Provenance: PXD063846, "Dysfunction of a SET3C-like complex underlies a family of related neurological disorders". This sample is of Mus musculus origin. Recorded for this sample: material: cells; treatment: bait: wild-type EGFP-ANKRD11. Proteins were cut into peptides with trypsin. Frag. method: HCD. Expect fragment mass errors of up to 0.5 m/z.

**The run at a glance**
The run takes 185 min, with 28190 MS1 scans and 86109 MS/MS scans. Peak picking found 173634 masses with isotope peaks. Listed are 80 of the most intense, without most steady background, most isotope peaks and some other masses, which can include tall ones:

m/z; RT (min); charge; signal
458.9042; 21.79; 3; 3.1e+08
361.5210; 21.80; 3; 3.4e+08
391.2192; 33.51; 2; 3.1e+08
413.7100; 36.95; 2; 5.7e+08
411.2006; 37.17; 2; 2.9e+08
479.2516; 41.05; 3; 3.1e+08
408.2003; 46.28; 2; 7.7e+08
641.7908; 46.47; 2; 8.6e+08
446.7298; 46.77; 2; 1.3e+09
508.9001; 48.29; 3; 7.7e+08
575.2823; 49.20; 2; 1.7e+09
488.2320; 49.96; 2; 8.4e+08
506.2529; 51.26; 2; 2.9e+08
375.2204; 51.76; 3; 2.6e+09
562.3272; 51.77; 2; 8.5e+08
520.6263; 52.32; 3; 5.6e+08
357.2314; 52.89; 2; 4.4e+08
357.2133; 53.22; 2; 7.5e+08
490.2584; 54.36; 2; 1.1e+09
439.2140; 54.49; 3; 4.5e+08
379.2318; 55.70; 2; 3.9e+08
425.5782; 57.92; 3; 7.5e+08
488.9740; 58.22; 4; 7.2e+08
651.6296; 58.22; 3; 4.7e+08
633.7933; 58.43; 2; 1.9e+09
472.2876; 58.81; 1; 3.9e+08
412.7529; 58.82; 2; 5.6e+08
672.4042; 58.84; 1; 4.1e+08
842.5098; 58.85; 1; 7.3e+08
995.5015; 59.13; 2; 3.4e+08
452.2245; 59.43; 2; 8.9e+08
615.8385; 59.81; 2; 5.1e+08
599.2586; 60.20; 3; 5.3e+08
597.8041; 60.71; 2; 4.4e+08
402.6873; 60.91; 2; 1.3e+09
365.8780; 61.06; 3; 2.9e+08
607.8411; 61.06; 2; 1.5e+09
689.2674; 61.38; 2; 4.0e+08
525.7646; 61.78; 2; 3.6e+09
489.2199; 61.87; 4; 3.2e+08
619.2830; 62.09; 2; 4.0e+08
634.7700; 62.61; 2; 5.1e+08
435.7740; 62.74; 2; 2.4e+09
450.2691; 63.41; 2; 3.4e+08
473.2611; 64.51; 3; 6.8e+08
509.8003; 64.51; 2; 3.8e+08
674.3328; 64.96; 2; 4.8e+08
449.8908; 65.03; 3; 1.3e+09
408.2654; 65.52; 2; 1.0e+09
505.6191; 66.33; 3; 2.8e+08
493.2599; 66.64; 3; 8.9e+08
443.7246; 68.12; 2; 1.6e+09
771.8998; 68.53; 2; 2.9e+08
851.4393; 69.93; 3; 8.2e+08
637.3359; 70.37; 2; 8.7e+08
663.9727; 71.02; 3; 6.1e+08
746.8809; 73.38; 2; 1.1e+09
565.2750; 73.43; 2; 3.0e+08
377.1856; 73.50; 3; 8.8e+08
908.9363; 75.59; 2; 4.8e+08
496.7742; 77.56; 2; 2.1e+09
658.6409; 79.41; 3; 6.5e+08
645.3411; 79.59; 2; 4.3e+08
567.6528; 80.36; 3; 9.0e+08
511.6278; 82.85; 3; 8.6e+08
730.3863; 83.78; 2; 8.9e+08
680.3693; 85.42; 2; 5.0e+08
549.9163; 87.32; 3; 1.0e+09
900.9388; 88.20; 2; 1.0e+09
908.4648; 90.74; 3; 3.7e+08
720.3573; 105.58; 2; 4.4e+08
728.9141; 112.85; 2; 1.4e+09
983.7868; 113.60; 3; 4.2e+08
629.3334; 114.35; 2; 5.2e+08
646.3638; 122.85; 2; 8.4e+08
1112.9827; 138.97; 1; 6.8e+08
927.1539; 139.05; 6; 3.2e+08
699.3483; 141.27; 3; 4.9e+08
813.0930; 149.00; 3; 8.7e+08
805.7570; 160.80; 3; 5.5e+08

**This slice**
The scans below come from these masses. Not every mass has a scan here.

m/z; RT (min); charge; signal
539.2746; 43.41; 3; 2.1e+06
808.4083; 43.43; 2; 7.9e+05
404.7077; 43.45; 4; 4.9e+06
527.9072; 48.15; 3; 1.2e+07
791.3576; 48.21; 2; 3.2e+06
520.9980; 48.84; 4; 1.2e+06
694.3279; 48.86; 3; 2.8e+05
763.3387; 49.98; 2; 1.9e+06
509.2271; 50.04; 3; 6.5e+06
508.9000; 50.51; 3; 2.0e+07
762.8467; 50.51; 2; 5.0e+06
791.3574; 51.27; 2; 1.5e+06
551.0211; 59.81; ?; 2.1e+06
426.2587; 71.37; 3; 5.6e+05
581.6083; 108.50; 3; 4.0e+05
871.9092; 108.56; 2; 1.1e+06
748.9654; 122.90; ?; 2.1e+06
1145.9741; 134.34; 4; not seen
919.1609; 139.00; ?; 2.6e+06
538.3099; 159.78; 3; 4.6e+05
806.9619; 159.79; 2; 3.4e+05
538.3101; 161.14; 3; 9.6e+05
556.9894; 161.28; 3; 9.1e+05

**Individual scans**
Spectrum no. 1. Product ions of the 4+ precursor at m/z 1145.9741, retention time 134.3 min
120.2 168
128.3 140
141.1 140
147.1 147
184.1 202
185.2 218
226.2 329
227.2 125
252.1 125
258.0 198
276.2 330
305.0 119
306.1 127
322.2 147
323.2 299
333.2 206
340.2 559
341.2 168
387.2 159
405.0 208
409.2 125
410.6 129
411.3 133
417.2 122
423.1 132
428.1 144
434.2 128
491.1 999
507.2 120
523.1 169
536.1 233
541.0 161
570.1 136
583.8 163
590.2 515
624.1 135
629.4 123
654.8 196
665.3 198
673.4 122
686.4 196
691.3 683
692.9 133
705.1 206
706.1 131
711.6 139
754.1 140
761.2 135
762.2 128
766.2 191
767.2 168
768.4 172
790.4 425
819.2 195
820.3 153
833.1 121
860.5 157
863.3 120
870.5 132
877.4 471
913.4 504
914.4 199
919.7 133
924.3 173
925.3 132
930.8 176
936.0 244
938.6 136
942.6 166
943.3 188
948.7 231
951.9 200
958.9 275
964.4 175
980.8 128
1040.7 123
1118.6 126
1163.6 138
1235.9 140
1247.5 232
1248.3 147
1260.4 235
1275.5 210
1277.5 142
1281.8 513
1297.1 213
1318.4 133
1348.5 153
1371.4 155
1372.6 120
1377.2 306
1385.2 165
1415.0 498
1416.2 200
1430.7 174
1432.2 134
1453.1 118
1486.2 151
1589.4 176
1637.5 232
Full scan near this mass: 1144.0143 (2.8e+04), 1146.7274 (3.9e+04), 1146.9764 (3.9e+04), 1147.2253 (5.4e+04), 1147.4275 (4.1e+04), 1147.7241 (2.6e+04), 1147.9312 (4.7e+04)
Interpretation: NPQNSAQTADGSHC(cam)AVSDVEM(ox)QEHYDEFFEEVFTEMEEK [90%]
Interpreted peaks:
immonium F	120.2
y1	147.1
a2	184.1
y2	276.2
b3-H2O	322.2
b3-NH3	323.2
y5^2	333.2
b3	340.2
y3-H2O	387.2
y3	405.0
b5-H2O	523.1
y4	536.1
b13^2	654.8
y5	665.3
y6	766.2
b17^2	863.3
y7	913.4
y7 iso1	914.4
b22-H2O^2	1163.6
y21^2	1371.4
y36^3	1415.0
y26^2	1637.5

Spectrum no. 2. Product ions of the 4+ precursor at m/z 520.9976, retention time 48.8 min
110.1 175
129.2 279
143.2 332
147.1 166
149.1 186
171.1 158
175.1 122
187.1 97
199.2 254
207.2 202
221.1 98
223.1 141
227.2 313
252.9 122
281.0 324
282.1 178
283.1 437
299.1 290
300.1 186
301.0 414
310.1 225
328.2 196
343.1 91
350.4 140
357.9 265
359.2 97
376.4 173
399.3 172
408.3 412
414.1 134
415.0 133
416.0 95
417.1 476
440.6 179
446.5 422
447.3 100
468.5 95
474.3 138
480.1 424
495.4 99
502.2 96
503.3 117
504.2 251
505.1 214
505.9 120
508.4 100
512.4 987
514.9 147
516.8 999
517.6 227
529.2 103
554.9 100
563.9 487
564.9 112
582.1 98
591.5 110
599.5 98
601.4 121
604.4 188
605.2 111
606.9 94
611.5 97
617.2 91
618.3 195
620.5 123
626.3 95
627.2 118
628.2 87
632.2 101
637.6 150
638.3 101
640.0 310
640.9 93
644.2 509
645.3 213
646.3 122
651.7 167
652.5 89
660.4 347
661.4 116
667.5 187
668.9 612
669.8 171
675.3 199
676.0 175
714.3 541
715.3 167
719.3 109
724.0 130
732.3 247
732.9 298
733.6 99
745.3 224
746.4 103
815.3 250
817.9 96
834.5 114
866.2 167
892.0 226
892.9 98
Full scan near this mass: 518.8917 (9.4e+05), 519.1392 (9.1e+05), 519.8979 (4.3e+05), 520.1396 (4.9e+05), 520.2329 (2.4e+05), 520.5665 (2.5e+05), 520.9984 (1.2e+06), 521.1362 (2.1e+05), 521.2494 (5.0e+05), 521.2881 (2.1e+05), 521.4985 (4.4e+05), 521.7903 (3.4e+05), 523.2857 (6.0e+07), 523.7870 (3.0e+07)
Interpretation: KGLDDDTPLHDAANNGHYK [99%]
Interpreted peaks:
immonium H	110.1
y1	147.1
b3	299.1
y2	310.1
b4 or y11^3	414.1
y12^3	446.5
y13^3	480.1
y9^2	495.4
y4	504.2
parent-H2O^4	516.8
b5	529.2
y10^2	563.9
b11^2	604.4
y5	618.3
y11^2	620.5
b6-H2O	626.3
b12^2	640.0
b6	644.2
b6 iso1	645.3
y12^2	668.9
b13^2	675.3
y6-H2O	714.3
y6-H2O iso1	715.3
y13^2	719.3
y6 or b14^2	732.3
b7	745.3
b7 iso1	746.4
b16^2	817.9
y15^2	834.5
y16^2	892.0

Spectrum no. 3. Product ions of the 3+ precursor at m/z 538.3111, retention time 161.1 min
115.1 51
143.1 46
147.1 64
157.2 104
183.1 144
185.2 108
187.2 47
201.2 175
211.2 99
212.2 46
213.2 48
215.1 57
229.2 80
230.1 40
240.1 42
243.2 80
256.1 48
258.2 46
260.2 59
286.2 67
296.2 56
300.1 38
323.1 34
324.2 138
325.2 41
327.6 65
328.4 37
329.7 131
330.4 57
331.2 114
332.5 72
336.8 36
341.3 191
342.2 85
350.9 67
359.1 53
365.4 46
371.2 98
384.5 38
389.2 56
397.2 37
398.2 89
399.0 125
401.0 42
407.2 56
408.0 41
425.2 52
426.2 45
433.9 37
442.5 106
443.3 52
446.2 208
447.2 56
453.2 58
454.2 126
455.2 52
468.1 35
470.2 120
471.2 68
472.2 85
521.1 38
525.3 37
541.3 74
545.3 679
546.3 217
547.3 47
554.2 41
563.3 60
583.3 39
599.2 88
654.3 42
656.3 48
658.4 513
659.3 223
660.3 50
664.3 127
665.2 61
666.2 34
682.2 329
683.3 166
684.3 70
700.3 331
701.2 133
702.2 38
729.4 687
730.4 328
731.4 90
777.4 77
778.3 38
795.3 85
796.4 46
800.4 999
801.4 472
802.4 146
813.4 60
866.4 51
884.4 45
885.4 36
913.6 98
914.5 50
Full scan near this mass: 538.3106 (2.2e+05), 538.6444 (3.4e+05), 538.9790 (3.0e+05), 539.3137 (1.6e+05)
Interpretation: EVIQ(deam)QTLAAIVDAIK [80%]; or EVIQQ(deam)TLAAIVDAIK [20%]
Interpreted peaks (first sequence):
y1	147.1
b2	229.2
y2-NH3	243.2
y2	260.2
b3-H2O	324.2
y6^2	329.7
y3	331.2
b7-H2O^2	398.2
y4	446.2
y4 iso1	447.2
b4-NH3	454.2
b4-NH3 iso1	455.2
y5	545.3
y5 iso1	546.3
b5	599.2
y6	658.4
y6 iso1	659.3
b6-H2O	682.2
b6	700.3
b6 iso1	701.2
y7	729.4
y7 iso1	730.4
b7-H2O	795.3
y8	800.4
y8 iso1	801.4
b7	813.4
b8	884.4
y9	913.6
y9 iso1	914.5

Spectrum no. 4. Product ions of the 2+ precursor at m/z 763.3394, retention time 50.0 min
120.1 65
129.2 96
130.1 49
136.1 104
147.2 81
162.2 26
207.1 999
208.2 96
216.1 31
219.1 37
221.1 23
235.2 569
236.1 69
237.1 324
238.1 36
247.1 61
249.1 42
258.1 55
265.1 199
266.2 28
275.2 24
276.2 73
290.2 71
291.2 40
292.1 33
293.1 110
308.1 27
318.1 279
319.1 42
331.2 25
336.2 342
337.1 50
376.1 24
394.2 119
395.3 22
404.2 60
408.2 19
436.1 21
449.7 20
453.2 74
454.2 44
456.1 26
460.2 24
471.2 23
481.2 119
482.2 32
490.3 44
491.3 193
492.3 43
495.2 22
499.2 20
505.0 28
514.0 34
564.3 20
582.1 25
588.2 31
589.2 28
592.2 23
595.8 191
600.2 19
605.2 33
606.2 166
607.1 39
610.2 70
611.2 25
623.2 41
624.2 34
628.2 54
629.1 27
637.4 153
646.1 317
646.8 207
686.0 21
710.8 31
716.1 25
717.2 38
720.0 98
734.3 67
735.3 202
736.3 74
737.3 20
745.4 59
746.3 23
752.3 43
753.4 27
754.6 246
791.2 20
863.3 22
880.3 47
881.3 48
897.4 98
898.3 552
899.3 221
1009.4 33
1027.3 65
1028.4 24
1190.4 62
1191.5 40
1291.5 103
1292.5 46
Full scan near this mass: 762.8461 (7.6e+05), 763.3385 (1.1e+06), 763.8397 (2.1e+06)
Interpretation: SFTYEYEDSKQ(deam)K [99%]
Interpreted peaks:
immonium F	120.1
immonium Y	136.1
y1	147.2
a2	207.1
b2	235.2
y2-H2O	258.1
y2	276.2
a3	308.1
b3-H2O	318.1
b3	336.2
y3	404.2
a4	471.2
b4-H2O	481.2
y4	491.3
y4 iso1	492.3
b4	499.2
y9^2	595.8
a5	600.2
y5	606.2
y5 iso1	607.1
b5-H2O	610.2
b5-H2O iso1	611.2
b5	628.2
b5 iso1	629.1
y10-H2O^2	637.4
y10^2	646.1
y6-H2O	717.2
y11^2	720.0
y6	735.3
y6 iso1	736.3
parent-H2O^2	754.6
b6	791.2
y7-H2O	880.3
y7-NH3	881.3
y7	898.3
y7 iso1	899.3
y8-H2O	1009.4
y8	1027.3
y8 iso1	1028.4
y9	1190.4
y9 iso1	1191.5
y10	1291.5
y10 iso1	1292.5

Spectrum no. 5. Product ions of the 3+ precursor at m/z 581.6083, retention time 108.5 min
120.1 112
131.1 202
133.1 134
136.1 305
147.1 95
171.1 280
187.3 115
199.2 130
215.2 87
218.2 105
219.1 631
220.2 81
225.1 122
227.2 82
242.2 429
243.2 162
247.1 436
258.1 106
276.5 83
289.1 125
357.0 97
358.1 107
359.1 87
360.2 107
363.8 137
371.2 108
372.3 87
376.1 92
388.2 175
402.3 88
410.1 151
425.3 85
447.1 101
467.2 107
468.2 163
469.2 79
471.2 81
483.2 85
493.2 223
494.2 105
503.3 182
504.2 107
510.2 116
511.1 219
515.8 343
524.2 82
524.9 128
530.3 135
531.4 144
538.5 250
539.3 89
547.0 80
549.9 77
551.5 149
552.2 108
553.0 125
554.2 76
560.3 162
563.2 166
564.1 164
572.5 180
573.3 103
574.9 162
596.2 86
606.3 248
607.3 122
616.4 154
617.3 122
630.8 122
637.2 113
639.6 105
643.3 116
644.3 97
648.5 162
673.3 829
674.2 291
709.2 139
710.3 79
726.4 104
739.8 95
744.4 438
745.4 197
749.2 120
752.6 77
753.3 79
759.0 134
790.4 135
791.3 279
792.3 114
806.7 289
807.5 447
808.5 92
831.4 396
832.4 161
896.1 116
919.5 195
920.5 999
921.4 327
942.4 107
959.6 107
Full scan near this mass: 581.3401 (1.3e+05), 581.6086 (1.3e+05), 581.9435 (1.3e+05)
Interpretation: DMYTIC(cam)QSAGLDGLAK [99%]
Interpreted peaks:
immonium Y	136.1
y1	147.1
y2	218.2
a2	219.1
b2	247.1
y4-NH3	371.2
y4	388.2
b3	410.1
b4-H2O	493.2
y5	503.3
b4	511.1
y11^2	560.3
b5-H2O	606.3
b5-H2O iso1	607.3
y6	616.4
y7	673.3
y7 iso1	674.2
y8	744.4
y8 iso1	745.4
y9	831.4
y9 iso1	832.4
y10	959.6

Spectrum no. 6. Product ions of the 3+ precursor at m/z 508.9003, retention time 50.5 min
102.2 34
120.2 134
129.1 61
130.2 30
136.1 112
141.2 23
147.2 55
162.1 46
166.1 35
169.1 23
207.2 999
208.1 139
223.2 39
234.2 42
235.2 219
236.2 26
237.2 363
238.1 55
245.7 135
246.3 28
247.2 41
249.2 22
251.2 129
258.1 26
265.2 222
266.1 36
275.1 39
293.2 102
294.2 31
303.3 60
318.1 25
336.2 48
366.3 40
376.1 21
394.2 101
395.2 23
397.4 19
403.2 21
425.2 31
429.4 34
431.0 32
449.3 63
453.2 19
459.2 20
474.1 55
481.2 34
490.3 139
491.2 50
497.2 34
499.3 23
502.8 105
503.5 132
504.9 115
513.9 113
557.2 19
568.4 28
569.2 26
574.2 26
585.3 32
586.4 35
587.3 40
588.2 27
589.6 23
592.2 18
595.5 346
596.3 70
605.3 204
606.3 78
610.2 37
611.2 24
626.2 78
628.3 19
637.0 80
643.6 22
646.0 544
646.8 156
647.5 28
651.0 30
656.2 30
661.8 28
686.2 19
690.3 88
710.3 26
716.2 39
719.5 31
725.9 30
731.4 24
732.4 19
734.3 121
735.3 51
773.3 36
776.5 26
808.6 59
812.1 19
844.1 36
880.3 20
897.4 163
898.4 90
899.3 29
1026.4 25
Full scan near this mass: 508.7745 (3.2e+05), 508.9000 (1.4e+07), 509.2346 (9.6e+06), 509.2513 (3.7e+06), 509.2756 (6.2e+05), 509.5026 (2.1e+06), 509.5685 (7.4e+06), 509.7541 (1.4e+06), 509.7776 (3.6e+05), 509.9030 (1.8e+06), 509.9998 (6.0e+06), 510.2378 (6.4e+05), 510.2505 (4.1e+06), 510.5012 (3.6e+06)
Relative to scan 4, the neutral mass is about 0.99 Da lighter. The peaks in common include scan 4's b2, b3, b5, y1, y9^2 and y10^2.
Interpretation: SFTYEYEDSKQK [99%]
Interpreted peaks:
immonium F	120.2
immonium Y	136.1
y1	147.2
a2	207.2
b2	235.2
y4^2 or y6^3	245.7
y2-NH3	258.1
y2	275.1
b3-H2O	318.1
b3	336.2
y3	403.2
b4-H2O	481.2
y4	490.3
y4 iso1	491.2
parent-H2O^3	502.8
y8-H2O^2	504.9
y8^2	513.9
y9^2	595.5
y5	605.3
y5 iso1	606.3
b5-H2O	610.2
b5	628.3
y10^2	646.0
b11^2	690.3
y6	734.3
y6 iso1	735.3
b6-H2O	773.3
y7	897.4
y7 iso1	898.4
y8	1026.4

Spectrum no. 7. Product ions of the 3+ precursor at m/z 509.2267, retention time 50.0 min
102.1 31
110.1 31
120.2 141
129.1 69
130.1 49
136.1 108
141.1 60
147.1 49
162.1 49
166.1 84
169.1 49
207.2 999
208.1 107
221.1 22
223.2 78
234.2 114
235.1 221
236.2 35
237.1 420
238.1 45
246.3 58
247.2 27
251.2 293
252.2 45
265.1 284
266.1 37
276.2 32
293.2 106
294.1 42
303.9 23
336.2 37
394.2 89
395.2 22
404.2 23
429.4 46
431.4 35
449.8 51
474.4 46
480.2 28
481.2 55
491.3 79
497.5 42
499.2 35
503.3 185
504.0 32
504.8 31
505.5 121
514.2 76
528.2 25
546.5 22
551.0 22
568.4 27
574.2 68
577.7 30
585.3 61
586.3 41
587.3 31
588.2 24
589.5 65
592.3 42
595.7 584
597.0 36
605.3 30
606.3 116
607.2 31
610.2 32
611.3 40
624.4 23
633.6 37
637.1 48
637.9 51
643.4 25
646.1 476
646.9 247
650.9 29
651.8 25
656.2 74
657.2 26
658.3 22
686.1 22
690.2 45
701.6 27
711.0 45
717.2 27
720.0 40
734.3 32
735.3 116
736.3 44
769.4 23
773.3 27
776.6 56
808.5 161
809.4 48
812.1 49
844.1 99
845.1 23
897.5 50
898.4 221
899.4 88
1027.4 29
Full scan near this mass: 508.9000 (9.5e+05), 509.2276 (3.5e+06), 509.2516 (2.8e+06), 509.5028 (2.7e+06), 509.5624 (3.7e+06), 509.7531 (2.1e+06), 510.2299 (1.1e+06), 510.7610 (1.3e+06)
The same neutral mass as scan 4, in a different charge state and at about the same time. The peaks in common include scan 4's y3, y4, y5, y6, y7, y8, y9^2 and y10^2.
Interpretation: SFTYEYEDSKQ(deam)K [99%]
Interpreted peaks:
immonium F	120.2
immonium Y	136.1
y1	147.1
a2	207.2
b2	235.1
y2	276.2
b3	336.2
y3	404.2
y4	491.3
b4	499.2
parent-H2O^3	503.3
y8^2	514.2
y9^2	595.7
y5	606.3
y5 iso1	607.2
b5-H2O	610.2
y10^2	646.1
y6	735.3
y6 iso1	736.3
y7	898.4
y7 iso1	899.4
y8	1027.4

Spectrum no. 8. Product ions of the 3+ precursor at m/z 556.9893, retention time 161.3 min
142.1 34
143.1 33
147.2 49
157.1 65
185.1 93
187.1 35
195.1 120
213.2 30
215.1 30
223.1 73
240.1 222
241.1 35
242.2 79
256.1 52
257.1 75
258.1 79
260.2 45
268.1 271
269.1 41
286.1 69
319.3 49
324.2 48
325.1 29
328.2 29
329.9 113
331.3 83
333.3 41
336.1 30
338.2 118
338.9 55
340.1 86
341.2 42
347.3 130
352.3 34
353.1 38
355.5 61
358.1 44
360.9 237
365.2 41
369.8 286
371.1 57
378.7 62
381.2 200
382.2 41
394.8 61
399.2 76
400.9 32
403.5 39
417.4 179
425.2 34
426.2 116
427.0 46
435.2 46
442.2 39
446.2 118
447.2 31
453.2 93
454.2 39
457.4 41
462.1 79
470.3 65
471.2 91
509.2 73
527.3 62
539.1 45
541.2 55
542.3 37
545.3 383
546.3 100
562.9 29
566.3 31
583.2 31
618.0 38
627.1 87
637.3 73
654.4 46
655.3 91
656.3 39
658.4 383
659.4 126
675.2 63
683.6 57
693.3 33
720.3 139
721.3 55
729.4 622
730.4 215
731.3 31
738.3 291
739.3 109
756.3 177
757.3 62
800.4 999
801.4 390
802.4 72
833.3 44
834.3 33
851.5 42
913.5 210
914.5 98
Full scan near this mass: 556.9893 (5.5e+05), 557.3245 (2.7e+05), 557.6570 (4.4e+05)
Interpretation: (cam)-EVIQQTLAAIVDAIK [60%]; or E(cam)VIQQTLAAIVDAIK [25%]
Interpreted peaks (first sequence):
y2-H2O	242.2
a2	258.1
y2	260.2
b2-H2O	268.1
b2	286.1
y6^2	329.9
y3	331.3
y7^2	365.2
b3-H2O	381.2
b3-H2O iso1	382.2
b3	399.2
b7-H2O^2	426.2
y4	446.2
y4 iso1	447.2
b8^2	471.2
b4-H2O	509.2
y5	545.3
y5 iso1	546.3
b5-H2O	637.3
b5	655.3
b5 iso1	656.3
y6	658.4
y6 iso1	659.4
y7	729.4
y7 iso1	730.4
b6-H2O	738.3
b6	756.3
b6 iso1	757.3
y8	800.4
y8 iso1	801.4
y9	913.5
y9 iso1	914.5

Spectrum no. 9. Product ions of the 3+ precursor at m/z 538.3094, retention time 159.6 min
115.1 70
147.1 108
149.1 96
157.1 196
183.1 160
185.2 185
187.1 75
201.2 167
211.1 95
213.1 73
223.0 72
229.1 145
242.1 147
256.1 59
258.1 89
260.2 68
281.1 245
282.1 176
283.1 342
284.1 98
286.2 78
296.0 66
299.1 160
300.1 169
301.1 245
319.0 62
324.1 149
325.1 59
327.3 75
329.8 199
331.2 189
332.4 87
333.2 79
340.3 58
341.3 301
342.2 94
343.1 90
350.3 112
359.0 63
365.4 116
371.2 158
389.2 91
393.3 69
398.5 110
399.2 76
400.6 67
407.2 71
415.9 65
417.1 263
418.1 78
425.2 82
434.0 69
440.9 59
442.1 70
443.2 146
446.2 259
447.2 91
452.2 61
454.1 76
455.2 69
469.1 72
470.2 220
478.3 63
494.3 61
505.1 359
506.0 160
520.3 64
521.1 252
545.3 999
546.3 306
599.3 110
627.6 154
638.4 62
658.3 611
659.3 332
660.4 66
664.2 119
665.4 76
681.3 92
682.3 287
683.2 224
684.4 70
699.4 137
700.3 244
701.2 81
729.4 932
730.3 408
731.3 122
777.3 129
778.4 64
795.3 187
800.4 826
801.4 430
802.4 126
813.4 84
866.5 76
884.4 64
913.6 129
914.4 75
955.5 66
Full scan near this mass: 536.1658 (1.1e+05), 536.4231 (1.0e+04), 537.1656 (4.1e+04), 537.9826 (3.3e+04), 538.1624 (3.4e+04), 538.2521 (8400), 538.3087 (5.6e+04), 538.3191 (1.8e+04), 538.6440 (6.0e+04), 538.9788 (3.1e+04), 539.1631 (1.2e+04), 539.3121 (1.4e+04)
Interpretation: EVIQQ(deam)TLAAIVDAIK [90%]; or EVIQ(deam)QTLAAIVDAIK [10%]
Interpreted peaks (first sequence):
y1	147.1
b2	229.1
y2-H2O	242.1
y2	260.2
y6^2	329.8
y3	331.2
y7^2	365.4
b7^2	407.2
b8^2	443.2
y4	446.2
y4 iso1	447.2
b4-H2O	452.2
b4	470.2
b9^2	478.3
y5	545.3
y5 iso1	546.3
b5	599.3
y6	658.3
y6 iso1	659.3
b6-H2O	682.3
b6	700.3
b6 iso1	701.2
y7	729.4
y7 iso1	730.3
b7-H2O	795.3
y8	800.4
y8 iso1	801.4
b7	813.4
b8-H2O	866.5
b8	884.4
y9	913.6
y9 iso1	914.4
b9	955.5

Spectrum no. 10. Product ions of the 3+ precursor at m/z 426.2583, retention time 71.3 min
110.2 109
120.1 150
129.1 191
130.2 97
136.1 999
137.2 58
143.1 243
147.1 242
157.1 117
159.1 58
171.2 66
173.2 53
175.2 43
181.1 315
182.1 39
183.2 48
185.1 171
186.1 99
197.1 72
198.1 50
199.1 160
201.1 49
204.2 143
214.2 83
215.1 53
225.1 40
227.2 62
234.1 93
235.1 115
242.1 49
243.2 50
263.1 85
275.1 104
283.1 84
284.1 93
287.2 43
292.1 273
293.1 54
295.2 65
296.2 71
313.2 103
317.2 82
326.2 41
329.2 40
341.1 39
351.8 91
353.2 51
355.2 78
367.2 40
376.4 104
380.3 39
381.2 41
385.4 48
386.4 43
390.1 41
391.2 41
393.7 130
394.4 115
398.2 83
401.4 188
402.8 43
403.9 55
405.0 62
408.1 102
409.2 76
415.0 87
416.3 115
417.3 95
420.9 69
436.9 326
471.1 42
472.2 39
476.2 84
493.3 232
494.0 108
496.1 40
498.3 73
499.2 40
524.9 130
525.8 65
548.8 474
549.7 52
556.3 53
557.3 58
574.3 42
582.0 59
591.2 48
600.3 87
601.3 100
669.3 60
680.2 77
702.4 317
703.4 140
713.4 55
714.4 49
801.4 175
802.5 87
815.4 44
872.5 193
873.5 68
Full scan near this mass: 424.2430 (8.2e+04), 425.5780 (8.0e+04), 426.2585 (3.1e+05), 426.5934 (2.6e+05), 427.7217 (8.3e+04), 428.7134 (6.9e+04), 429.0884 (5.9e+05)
Interpretation: YQIAVTK(cam)VLGK [75%]
Interpreted peaks:
y1-H2O	129.1
immonium Y	136.1
y1	147.1
y2	204.2
y6^3	235.1
b2-NH3	275.1
b2	292.1
y3	317.2
y6^2	351.8
y7^2	401.4
y4	416.3
y8^2	436.9
b4	476.2
y9^2	493.3
y5	601.3
y6	702.4
y6 iso1	703.4
y7	801.4
y7 iso1	802.5
y8	872.5
y8 iso1	873.5

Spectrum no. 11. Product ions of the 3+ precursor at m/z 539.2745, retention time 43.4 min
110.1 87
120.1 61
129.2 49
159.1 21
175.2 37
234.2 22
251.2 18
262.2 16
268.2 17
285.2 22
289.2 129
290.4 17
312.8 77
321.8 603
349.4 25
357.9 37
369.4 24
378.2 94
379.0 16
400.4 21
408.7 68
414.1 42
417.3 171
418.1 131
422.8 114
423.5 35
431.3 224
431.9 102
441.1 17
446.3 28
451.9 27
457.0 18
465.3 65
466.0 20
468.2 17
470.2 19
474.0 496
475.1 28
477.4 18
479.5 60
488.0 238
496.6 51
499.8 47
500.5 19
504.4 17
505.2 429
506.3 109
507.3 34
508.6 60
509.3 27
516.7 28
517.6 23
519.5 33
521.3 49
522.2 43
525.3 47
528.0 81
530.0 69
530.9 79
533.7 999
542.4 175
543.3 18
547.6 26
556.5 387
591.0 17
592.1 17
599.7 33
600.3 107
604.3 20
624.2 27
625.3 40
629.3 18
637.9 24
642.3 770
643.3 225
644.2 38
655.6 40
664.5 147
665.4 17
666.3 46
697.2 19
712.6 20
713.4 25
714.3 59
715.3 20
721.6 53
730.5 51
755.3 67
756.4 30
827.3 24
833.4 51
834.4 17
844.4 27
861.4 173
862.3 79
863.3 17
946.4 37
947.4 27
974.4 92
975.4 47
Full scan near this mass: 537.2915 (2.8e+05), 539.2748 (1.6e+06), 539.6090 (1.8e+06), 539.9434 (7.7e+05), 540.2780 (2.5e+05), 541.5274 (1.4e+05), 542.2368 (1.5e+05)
Interpretation: KRWENFIHSENR [99%]
Interpreted peaks:
immonium H	110.1
immonium F	120.1
immonium W	159.1
y1	175.2
b2	285.2
y2	289.2
y5^2	321.8
y6^2	378.2
b6^2	431.3
y7^2	451.9
b7^2	488.0
y4	505.2
y4 iso1	506.3
b8^2	556.5
b4	600.3
y5-NH3	625.3
y5	642.3
y5 iso1	643.3
b10^2	664.5
y10^2	666.3
b5	714.3
b5 iso1	715.3
y6	755.3
y6 iso1	756.4
b6	861.4
b6 iso1	862.3
b7	974.4
b7 iso1	975.4

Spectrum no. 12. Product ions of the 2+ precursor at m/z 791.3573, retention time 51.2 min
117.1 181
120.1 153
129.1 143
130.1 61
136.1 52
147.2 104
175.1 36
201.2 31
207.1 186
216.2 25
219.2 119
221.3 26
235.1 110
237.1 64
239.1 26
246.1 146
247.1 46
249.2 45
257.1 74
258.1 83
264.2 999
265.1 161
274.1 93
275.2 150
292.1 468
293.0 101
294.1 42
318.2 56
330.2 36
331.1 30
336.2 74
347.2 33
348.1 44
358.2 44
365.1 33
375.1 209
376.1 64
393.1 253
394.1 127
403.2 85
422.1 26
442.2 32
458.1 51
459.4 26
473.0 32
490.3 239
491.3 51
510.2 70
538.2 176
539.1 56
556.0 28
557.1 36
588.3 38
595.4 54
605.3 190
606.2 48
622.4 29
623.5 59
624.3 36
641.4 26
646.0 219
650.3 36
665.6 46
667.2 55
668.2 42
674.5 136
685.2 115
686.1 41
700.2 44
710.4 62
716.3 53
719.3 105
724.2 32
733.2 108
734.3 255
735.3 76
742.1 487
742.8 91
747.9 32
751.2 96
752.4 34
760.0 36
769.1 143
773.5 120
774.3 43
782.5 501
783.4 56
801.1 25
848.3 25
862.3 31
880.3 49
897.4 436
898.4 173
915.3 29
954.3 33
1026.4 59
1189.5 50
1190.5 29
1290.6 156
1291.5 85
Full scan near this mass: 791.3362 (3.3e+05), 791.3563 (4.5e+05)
Compared with scan 6, the neutral mass is about 57.02 Da heavier. Shared peaks include scan 6's y2, y3, y4, y5, y6, y7, y8 and y10^2. Moved by the same mass: scan 6's b2 to 292.1, b3 to 393.1, b5 to 685.2.
Interpretation: (cam)-SFTYEYEDSKQK [65%]
Interpreted peaks:
a1	117.1
immonium F	120.1
y1-H2O	129.1
immonium Y	136.1
y1	147.2
y2-H2O	257.1
y2-NH3	258.1
a2	264.2
b2-H2O	274.1
y2	275.2
b2	292.1
a3	365.1
b3-H2O	375.1
b3-H2O iso1	376.1
b3	393.1
y3	403.2
y4	490.3
y4 iso1	491.3
b4-H2O	538.2
b4-H2O iso1	539.1
y5-NH3	588.3
y5	605.3
y5 iso1	606.2
y10^2	646.0
b5-H2O	667.2
b5	685.2
b5 iso1	686.1
y6-H2O	716.3
y11^2	719.3
y6	734.3
y6 iso1	735.3
parent-H2O^2	782.5
b6	848.3
y7-NH3	880.3
y7	897.4
y7 iso1	898.4
y8	1026.4
y9	1189.5
y9 iso1	1190.5
y10	1290.6
y10 iso1	1291.5

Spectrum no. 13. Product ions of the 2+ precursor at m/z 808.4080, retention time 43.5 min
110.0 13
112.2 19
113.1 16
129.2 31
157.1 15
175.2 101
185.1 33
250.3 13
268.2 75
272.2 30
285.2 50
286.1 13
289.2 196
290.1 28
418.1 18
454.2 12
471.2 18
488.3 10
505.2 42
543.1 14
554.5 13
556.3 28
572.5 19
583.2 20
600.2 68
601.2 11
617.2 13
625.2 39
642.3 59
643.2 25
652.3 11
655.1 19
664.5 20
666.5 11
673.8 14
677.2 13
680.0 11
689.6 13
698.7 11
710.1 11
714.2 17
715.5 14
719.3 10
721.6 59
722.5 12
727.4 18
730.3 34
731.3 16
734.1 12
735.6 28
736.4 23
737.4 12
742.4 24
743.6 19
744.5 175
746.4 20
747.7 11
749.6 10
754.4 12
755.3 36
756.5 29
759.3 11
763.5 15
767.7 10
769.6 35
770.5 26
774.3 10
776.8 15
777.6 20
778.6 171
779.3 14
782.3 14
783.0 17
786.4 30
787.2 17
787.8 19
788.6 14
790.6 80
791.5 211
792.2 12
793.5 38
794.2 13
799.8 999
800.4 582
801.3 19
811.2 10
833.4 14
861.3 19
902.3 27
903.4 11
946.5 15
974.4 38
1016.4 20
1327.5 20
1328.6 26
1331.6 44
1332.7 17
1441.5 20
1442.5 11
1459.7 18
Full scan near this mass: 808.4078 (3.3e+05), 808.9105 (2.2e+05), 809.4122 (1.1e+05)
The same neutral mass as scan 11, in a different charge state and at about the same time. Shared peaks include that scan's b4, b7, b8^2, y1, y2, y4, y5 and y6.
Interpretation: KRWENFIHSENR [99%]
Interpreted peaks:
y1	175.2
b2-NH3	268.2
y2-NH3	272.2
b2	285.2
y2	289.2
y4	505.2
b8^2	556.3
b4	600.2
b4 iso1	601.2
y5-NH3	625.2
y5	642.3
y5 iso1	643.2
y11^2	744.5
y6	755.3
parent-H2O^2	799.8
y7	902.3
y7 iso1	903.4
b7	974.4
y8	1016.4
b10	1327.5
y10	1331.6
y10 iso1	1332.7

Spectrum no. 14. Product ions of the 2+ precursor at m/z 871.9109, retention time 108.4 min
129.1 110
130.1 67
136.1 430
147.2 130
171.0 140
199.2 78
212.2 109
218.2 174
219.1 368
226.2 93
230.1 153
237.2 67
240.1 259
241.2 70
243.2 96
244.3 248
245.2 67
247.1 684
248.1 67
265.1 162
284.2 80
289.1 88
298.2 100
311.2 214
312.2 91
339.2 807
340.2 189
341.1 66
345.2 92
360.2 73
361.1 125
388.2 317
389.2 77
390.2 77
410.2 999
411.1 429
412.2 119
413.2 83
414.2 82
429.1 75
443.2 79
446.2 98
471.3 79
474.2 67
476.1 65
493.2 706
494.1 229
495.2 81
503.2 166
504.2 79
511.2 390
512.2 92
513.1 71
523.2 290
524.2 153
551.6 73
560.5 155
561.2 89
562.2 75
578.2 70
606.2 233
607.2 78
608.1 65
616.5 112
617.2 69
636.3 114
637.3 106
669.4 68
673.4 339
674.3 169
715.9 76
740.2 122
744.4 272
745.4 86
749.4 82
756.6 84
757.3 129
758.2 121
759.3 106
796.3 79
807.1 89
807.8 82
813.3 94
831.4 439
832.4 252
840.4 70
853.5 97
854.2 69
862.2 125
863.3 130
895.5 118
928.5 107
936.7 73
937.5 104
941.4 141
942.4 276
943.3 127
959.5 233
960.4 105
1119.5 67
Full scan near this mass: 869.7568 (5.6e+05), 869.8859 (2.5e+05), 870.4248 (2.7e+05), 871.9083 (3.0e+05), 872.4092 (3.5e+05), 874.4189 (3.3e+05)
The same neutral mass as scan 5, at another charge and at about the same time. The peaks in common include scan 5's y4, y5, y6, y7, y8, y9, y10 and y11^2.
Interpretation: DMYTIC(cam)QSAGLDGLAK [99%]
Interpreted peaks:
y1-H2O	129.1
immonium Y	136.1
y1	147.2
y2	218.2
a2	219.1
b2	247.1
y4	388.2
y4 iso1	389.2
b3	410.2
y10-H2O^2	471.3
b4-H2O	493.2
b4-H2O iso1	494.1
y5	503.2
b4	511.2
b4 iso1	512.2
y11^2	560.5
b5-H2O	606.2
y6	616.5
y7	673.4
y7 iso1	674.3
y8	744.4
y8 iso1	745.4
y9	831.4
y9 iso1	832.4
y10-H2O	941.4
y10-NH3	942.4
y10-NH3 iso1	943.3
y10	959.5
y10 iso1	960.4
y11	1119.5

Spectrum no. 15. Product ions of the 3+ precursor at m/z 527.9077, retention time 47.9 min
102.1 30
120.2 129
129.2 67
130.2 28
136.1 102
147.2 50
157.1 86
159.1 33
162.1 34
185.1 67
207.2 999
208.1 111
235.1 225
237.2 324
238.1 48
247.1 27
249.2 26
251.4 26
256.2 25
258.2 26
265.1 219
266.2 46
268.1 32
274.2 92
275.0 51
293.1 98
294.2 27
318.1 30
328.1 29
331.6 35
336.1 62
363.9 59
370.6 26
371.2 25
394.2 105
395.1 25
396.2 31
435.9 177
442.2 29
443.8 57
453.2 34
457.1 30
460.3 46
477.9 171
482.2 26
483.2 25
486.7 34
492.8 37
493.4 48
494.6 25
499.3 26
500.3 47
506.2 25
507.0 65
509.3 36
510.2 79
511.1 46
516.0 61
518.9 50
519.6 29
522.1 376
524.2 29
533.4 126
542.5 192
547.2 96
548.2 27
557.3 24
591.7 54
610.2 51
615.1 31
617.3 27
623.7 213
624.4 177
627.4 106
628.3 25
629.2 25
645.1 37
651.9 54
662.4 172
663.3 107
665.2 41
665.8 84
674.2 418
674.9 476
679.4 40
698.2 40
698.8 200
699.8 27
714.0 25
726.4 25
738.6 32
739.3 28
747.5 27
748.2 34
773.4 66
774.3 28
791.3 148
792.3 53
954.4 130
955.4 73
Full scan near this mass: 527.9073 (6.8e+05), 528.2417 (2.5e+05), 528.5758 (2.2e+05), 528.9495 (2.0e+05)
Compared with scan 6, this peptide measures about 57.02 Da heavier. Shared peaks include that scan's b2, b3 and y1. Shifted by that mass, divided by the ion's charge: that scan's y3 to 460.3, y4 to 547.2, y5 to 662.4, y7 to 954.4, y8^2 to 542.5.
Interpretation: SFTYEYEDSK(cam)QK [90%]
Interpreted peaks:
immonium F	120.2
immonium Y	136.1
y1	147.2
a2	207.2
b2	235.1
y4^2	274.2
b3-H2O	318.1
b3	336.1
y3	460.3
y7^2	477.9
b4	499.3
parent-H2O^3	522.1
y8-H2O^2	533.4
y8^2	542.5
y4	547.2
y4 iso1	548.2
b5-H2O	610.2
y9^2	623.7
y5	662.4
y10^2	674.2
y6 or b6	791.3
y7	954.4
y7 iso1	955.4

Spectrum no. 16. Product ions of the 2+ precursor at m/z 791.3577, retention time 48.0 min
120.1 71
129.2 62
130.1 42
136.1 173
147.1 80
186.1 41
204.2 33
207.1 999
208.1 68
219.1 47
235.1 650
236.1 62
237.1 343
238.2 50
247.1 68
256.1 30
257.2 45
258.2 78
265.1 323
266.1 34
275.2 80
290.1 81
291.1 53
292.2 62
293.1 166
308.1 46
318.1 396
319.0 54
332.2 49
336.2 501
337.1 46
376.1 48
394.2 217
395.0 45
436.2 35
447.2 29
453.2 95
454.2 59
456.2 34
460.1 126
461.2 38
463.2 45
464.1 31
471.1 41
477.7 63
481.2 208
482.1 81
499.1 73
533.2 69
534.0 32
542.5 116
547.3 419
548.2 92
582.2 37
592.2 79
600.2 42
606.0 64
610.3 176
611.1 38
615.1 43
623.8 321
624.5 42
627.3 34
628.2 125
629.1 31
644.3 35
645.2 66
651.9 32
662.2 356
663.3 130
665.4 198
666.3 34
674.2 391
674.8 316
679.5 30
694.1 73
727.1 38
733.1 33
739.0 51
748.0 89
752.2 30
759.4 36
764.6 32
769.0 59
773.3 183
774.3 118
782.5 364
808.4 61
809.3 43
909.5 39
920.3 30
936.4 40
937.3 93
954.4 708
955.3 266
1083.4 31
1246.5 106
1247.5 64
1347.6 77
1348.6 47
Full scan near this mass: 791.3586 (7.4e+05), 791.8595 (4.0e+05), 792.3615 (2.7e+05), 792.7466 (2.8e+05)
Same neutral mass as scan 15, in a different charge state and at about the same time. Shared peaks include scan 15's y1, y3, y4, y5, y7, y8^2, y9^2 and y10^2.
Interpretation: SFTYEYEDSK(cam)QK [75%]
Interpreted peaks:
immonium F	120.1
immonium Y	136.1
y1	147.1
a2	207.1
b2	235.1
y2-NH3	258.2
y2	275.2
a3	308.1
b3-H2O	318.1
b3	336.2
y3	460.1
y3 iso1	461.2
a4	471.1
b4-H2O	481.2
b4-H2O iso1	482.1
b4	499.1
y8^2	542.5
y4	547.3
y4 iso1	548.2
a5	600.2
b5-H2O	610.3
b5-H2O iso1	611.1
y9^2	623.8
b5	628.2
b5 iso1	629.1
y5-H2O	644.3
y5	662.2
y5 iso1	663.3
y10-H2O^2	665.4
y10^2	674.2
y11^2	748.0
b6-H2O or y6-H2O	773.3
parent-H2O^2	782.5
b7	920.3
y7-H2O	936.4
y7-NH3	937.3
y7	954.4
y7 iso1	955.3
y8	1083.4
y9	1246.5
y9 iso1	1247.5
y10	1347.6
y10 iso1	1348.6

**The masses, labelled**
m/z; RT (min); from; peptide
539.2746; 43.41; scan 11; KRWENFIHSENR
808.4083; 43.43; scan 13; KRWENFIHSENR
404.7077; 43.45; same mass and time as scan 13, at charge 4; KRWENFIHSENR
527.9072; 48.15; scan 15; SFTYEYEDSK(cam)QK
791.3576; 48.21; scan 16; SFTYEYEDSK(cam)QK (uncertain)
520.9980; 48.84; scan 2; KGLDDDTPLHDAANNGHYK
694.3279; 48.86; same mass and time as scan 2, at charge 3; KGLDDDTPLHDAANNGHYK
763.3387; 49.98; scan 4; SFTYEYEDSKQ(deam)K
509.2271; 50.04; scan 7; SFTYEYEDSKQ(deam)K
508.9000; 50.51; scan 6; SFTYEYEDSKQK
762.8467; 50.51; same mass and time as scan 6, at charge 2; SFTYEYEDSKQK
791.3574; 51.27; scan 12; (cam)-SFTYEYEDSKQK (uncertain)
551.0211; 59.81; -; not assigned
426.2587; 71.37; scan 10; YQIAVTK(cam)VLGK (uncertain)
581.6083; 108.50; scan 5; DMYTIC(cam)QSAGLDGLAK
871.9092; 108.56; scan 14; DMYTIC(cam)QSAGLDGLAK
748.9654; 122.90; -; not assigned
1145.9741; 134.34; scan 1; NPQNSAQTADGSHC(cam)AVSDVEM(ox)QEHYDEFFEEVFTEMEEK
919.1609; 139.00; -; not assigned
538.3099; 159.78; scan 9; EVIQQ(deam)TLAAIVDAIK (site uncertain)
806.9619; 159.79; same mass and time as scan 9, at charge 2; EVIQQ(deam)TLAAIVDAIK (site uncertain)
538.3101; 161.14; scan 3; EVIQ(deam)QTLAAIVDAIK (site uncertain)
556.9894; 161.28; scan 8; (cam)-EVIQQTLAAIVDAIK (site uncertain)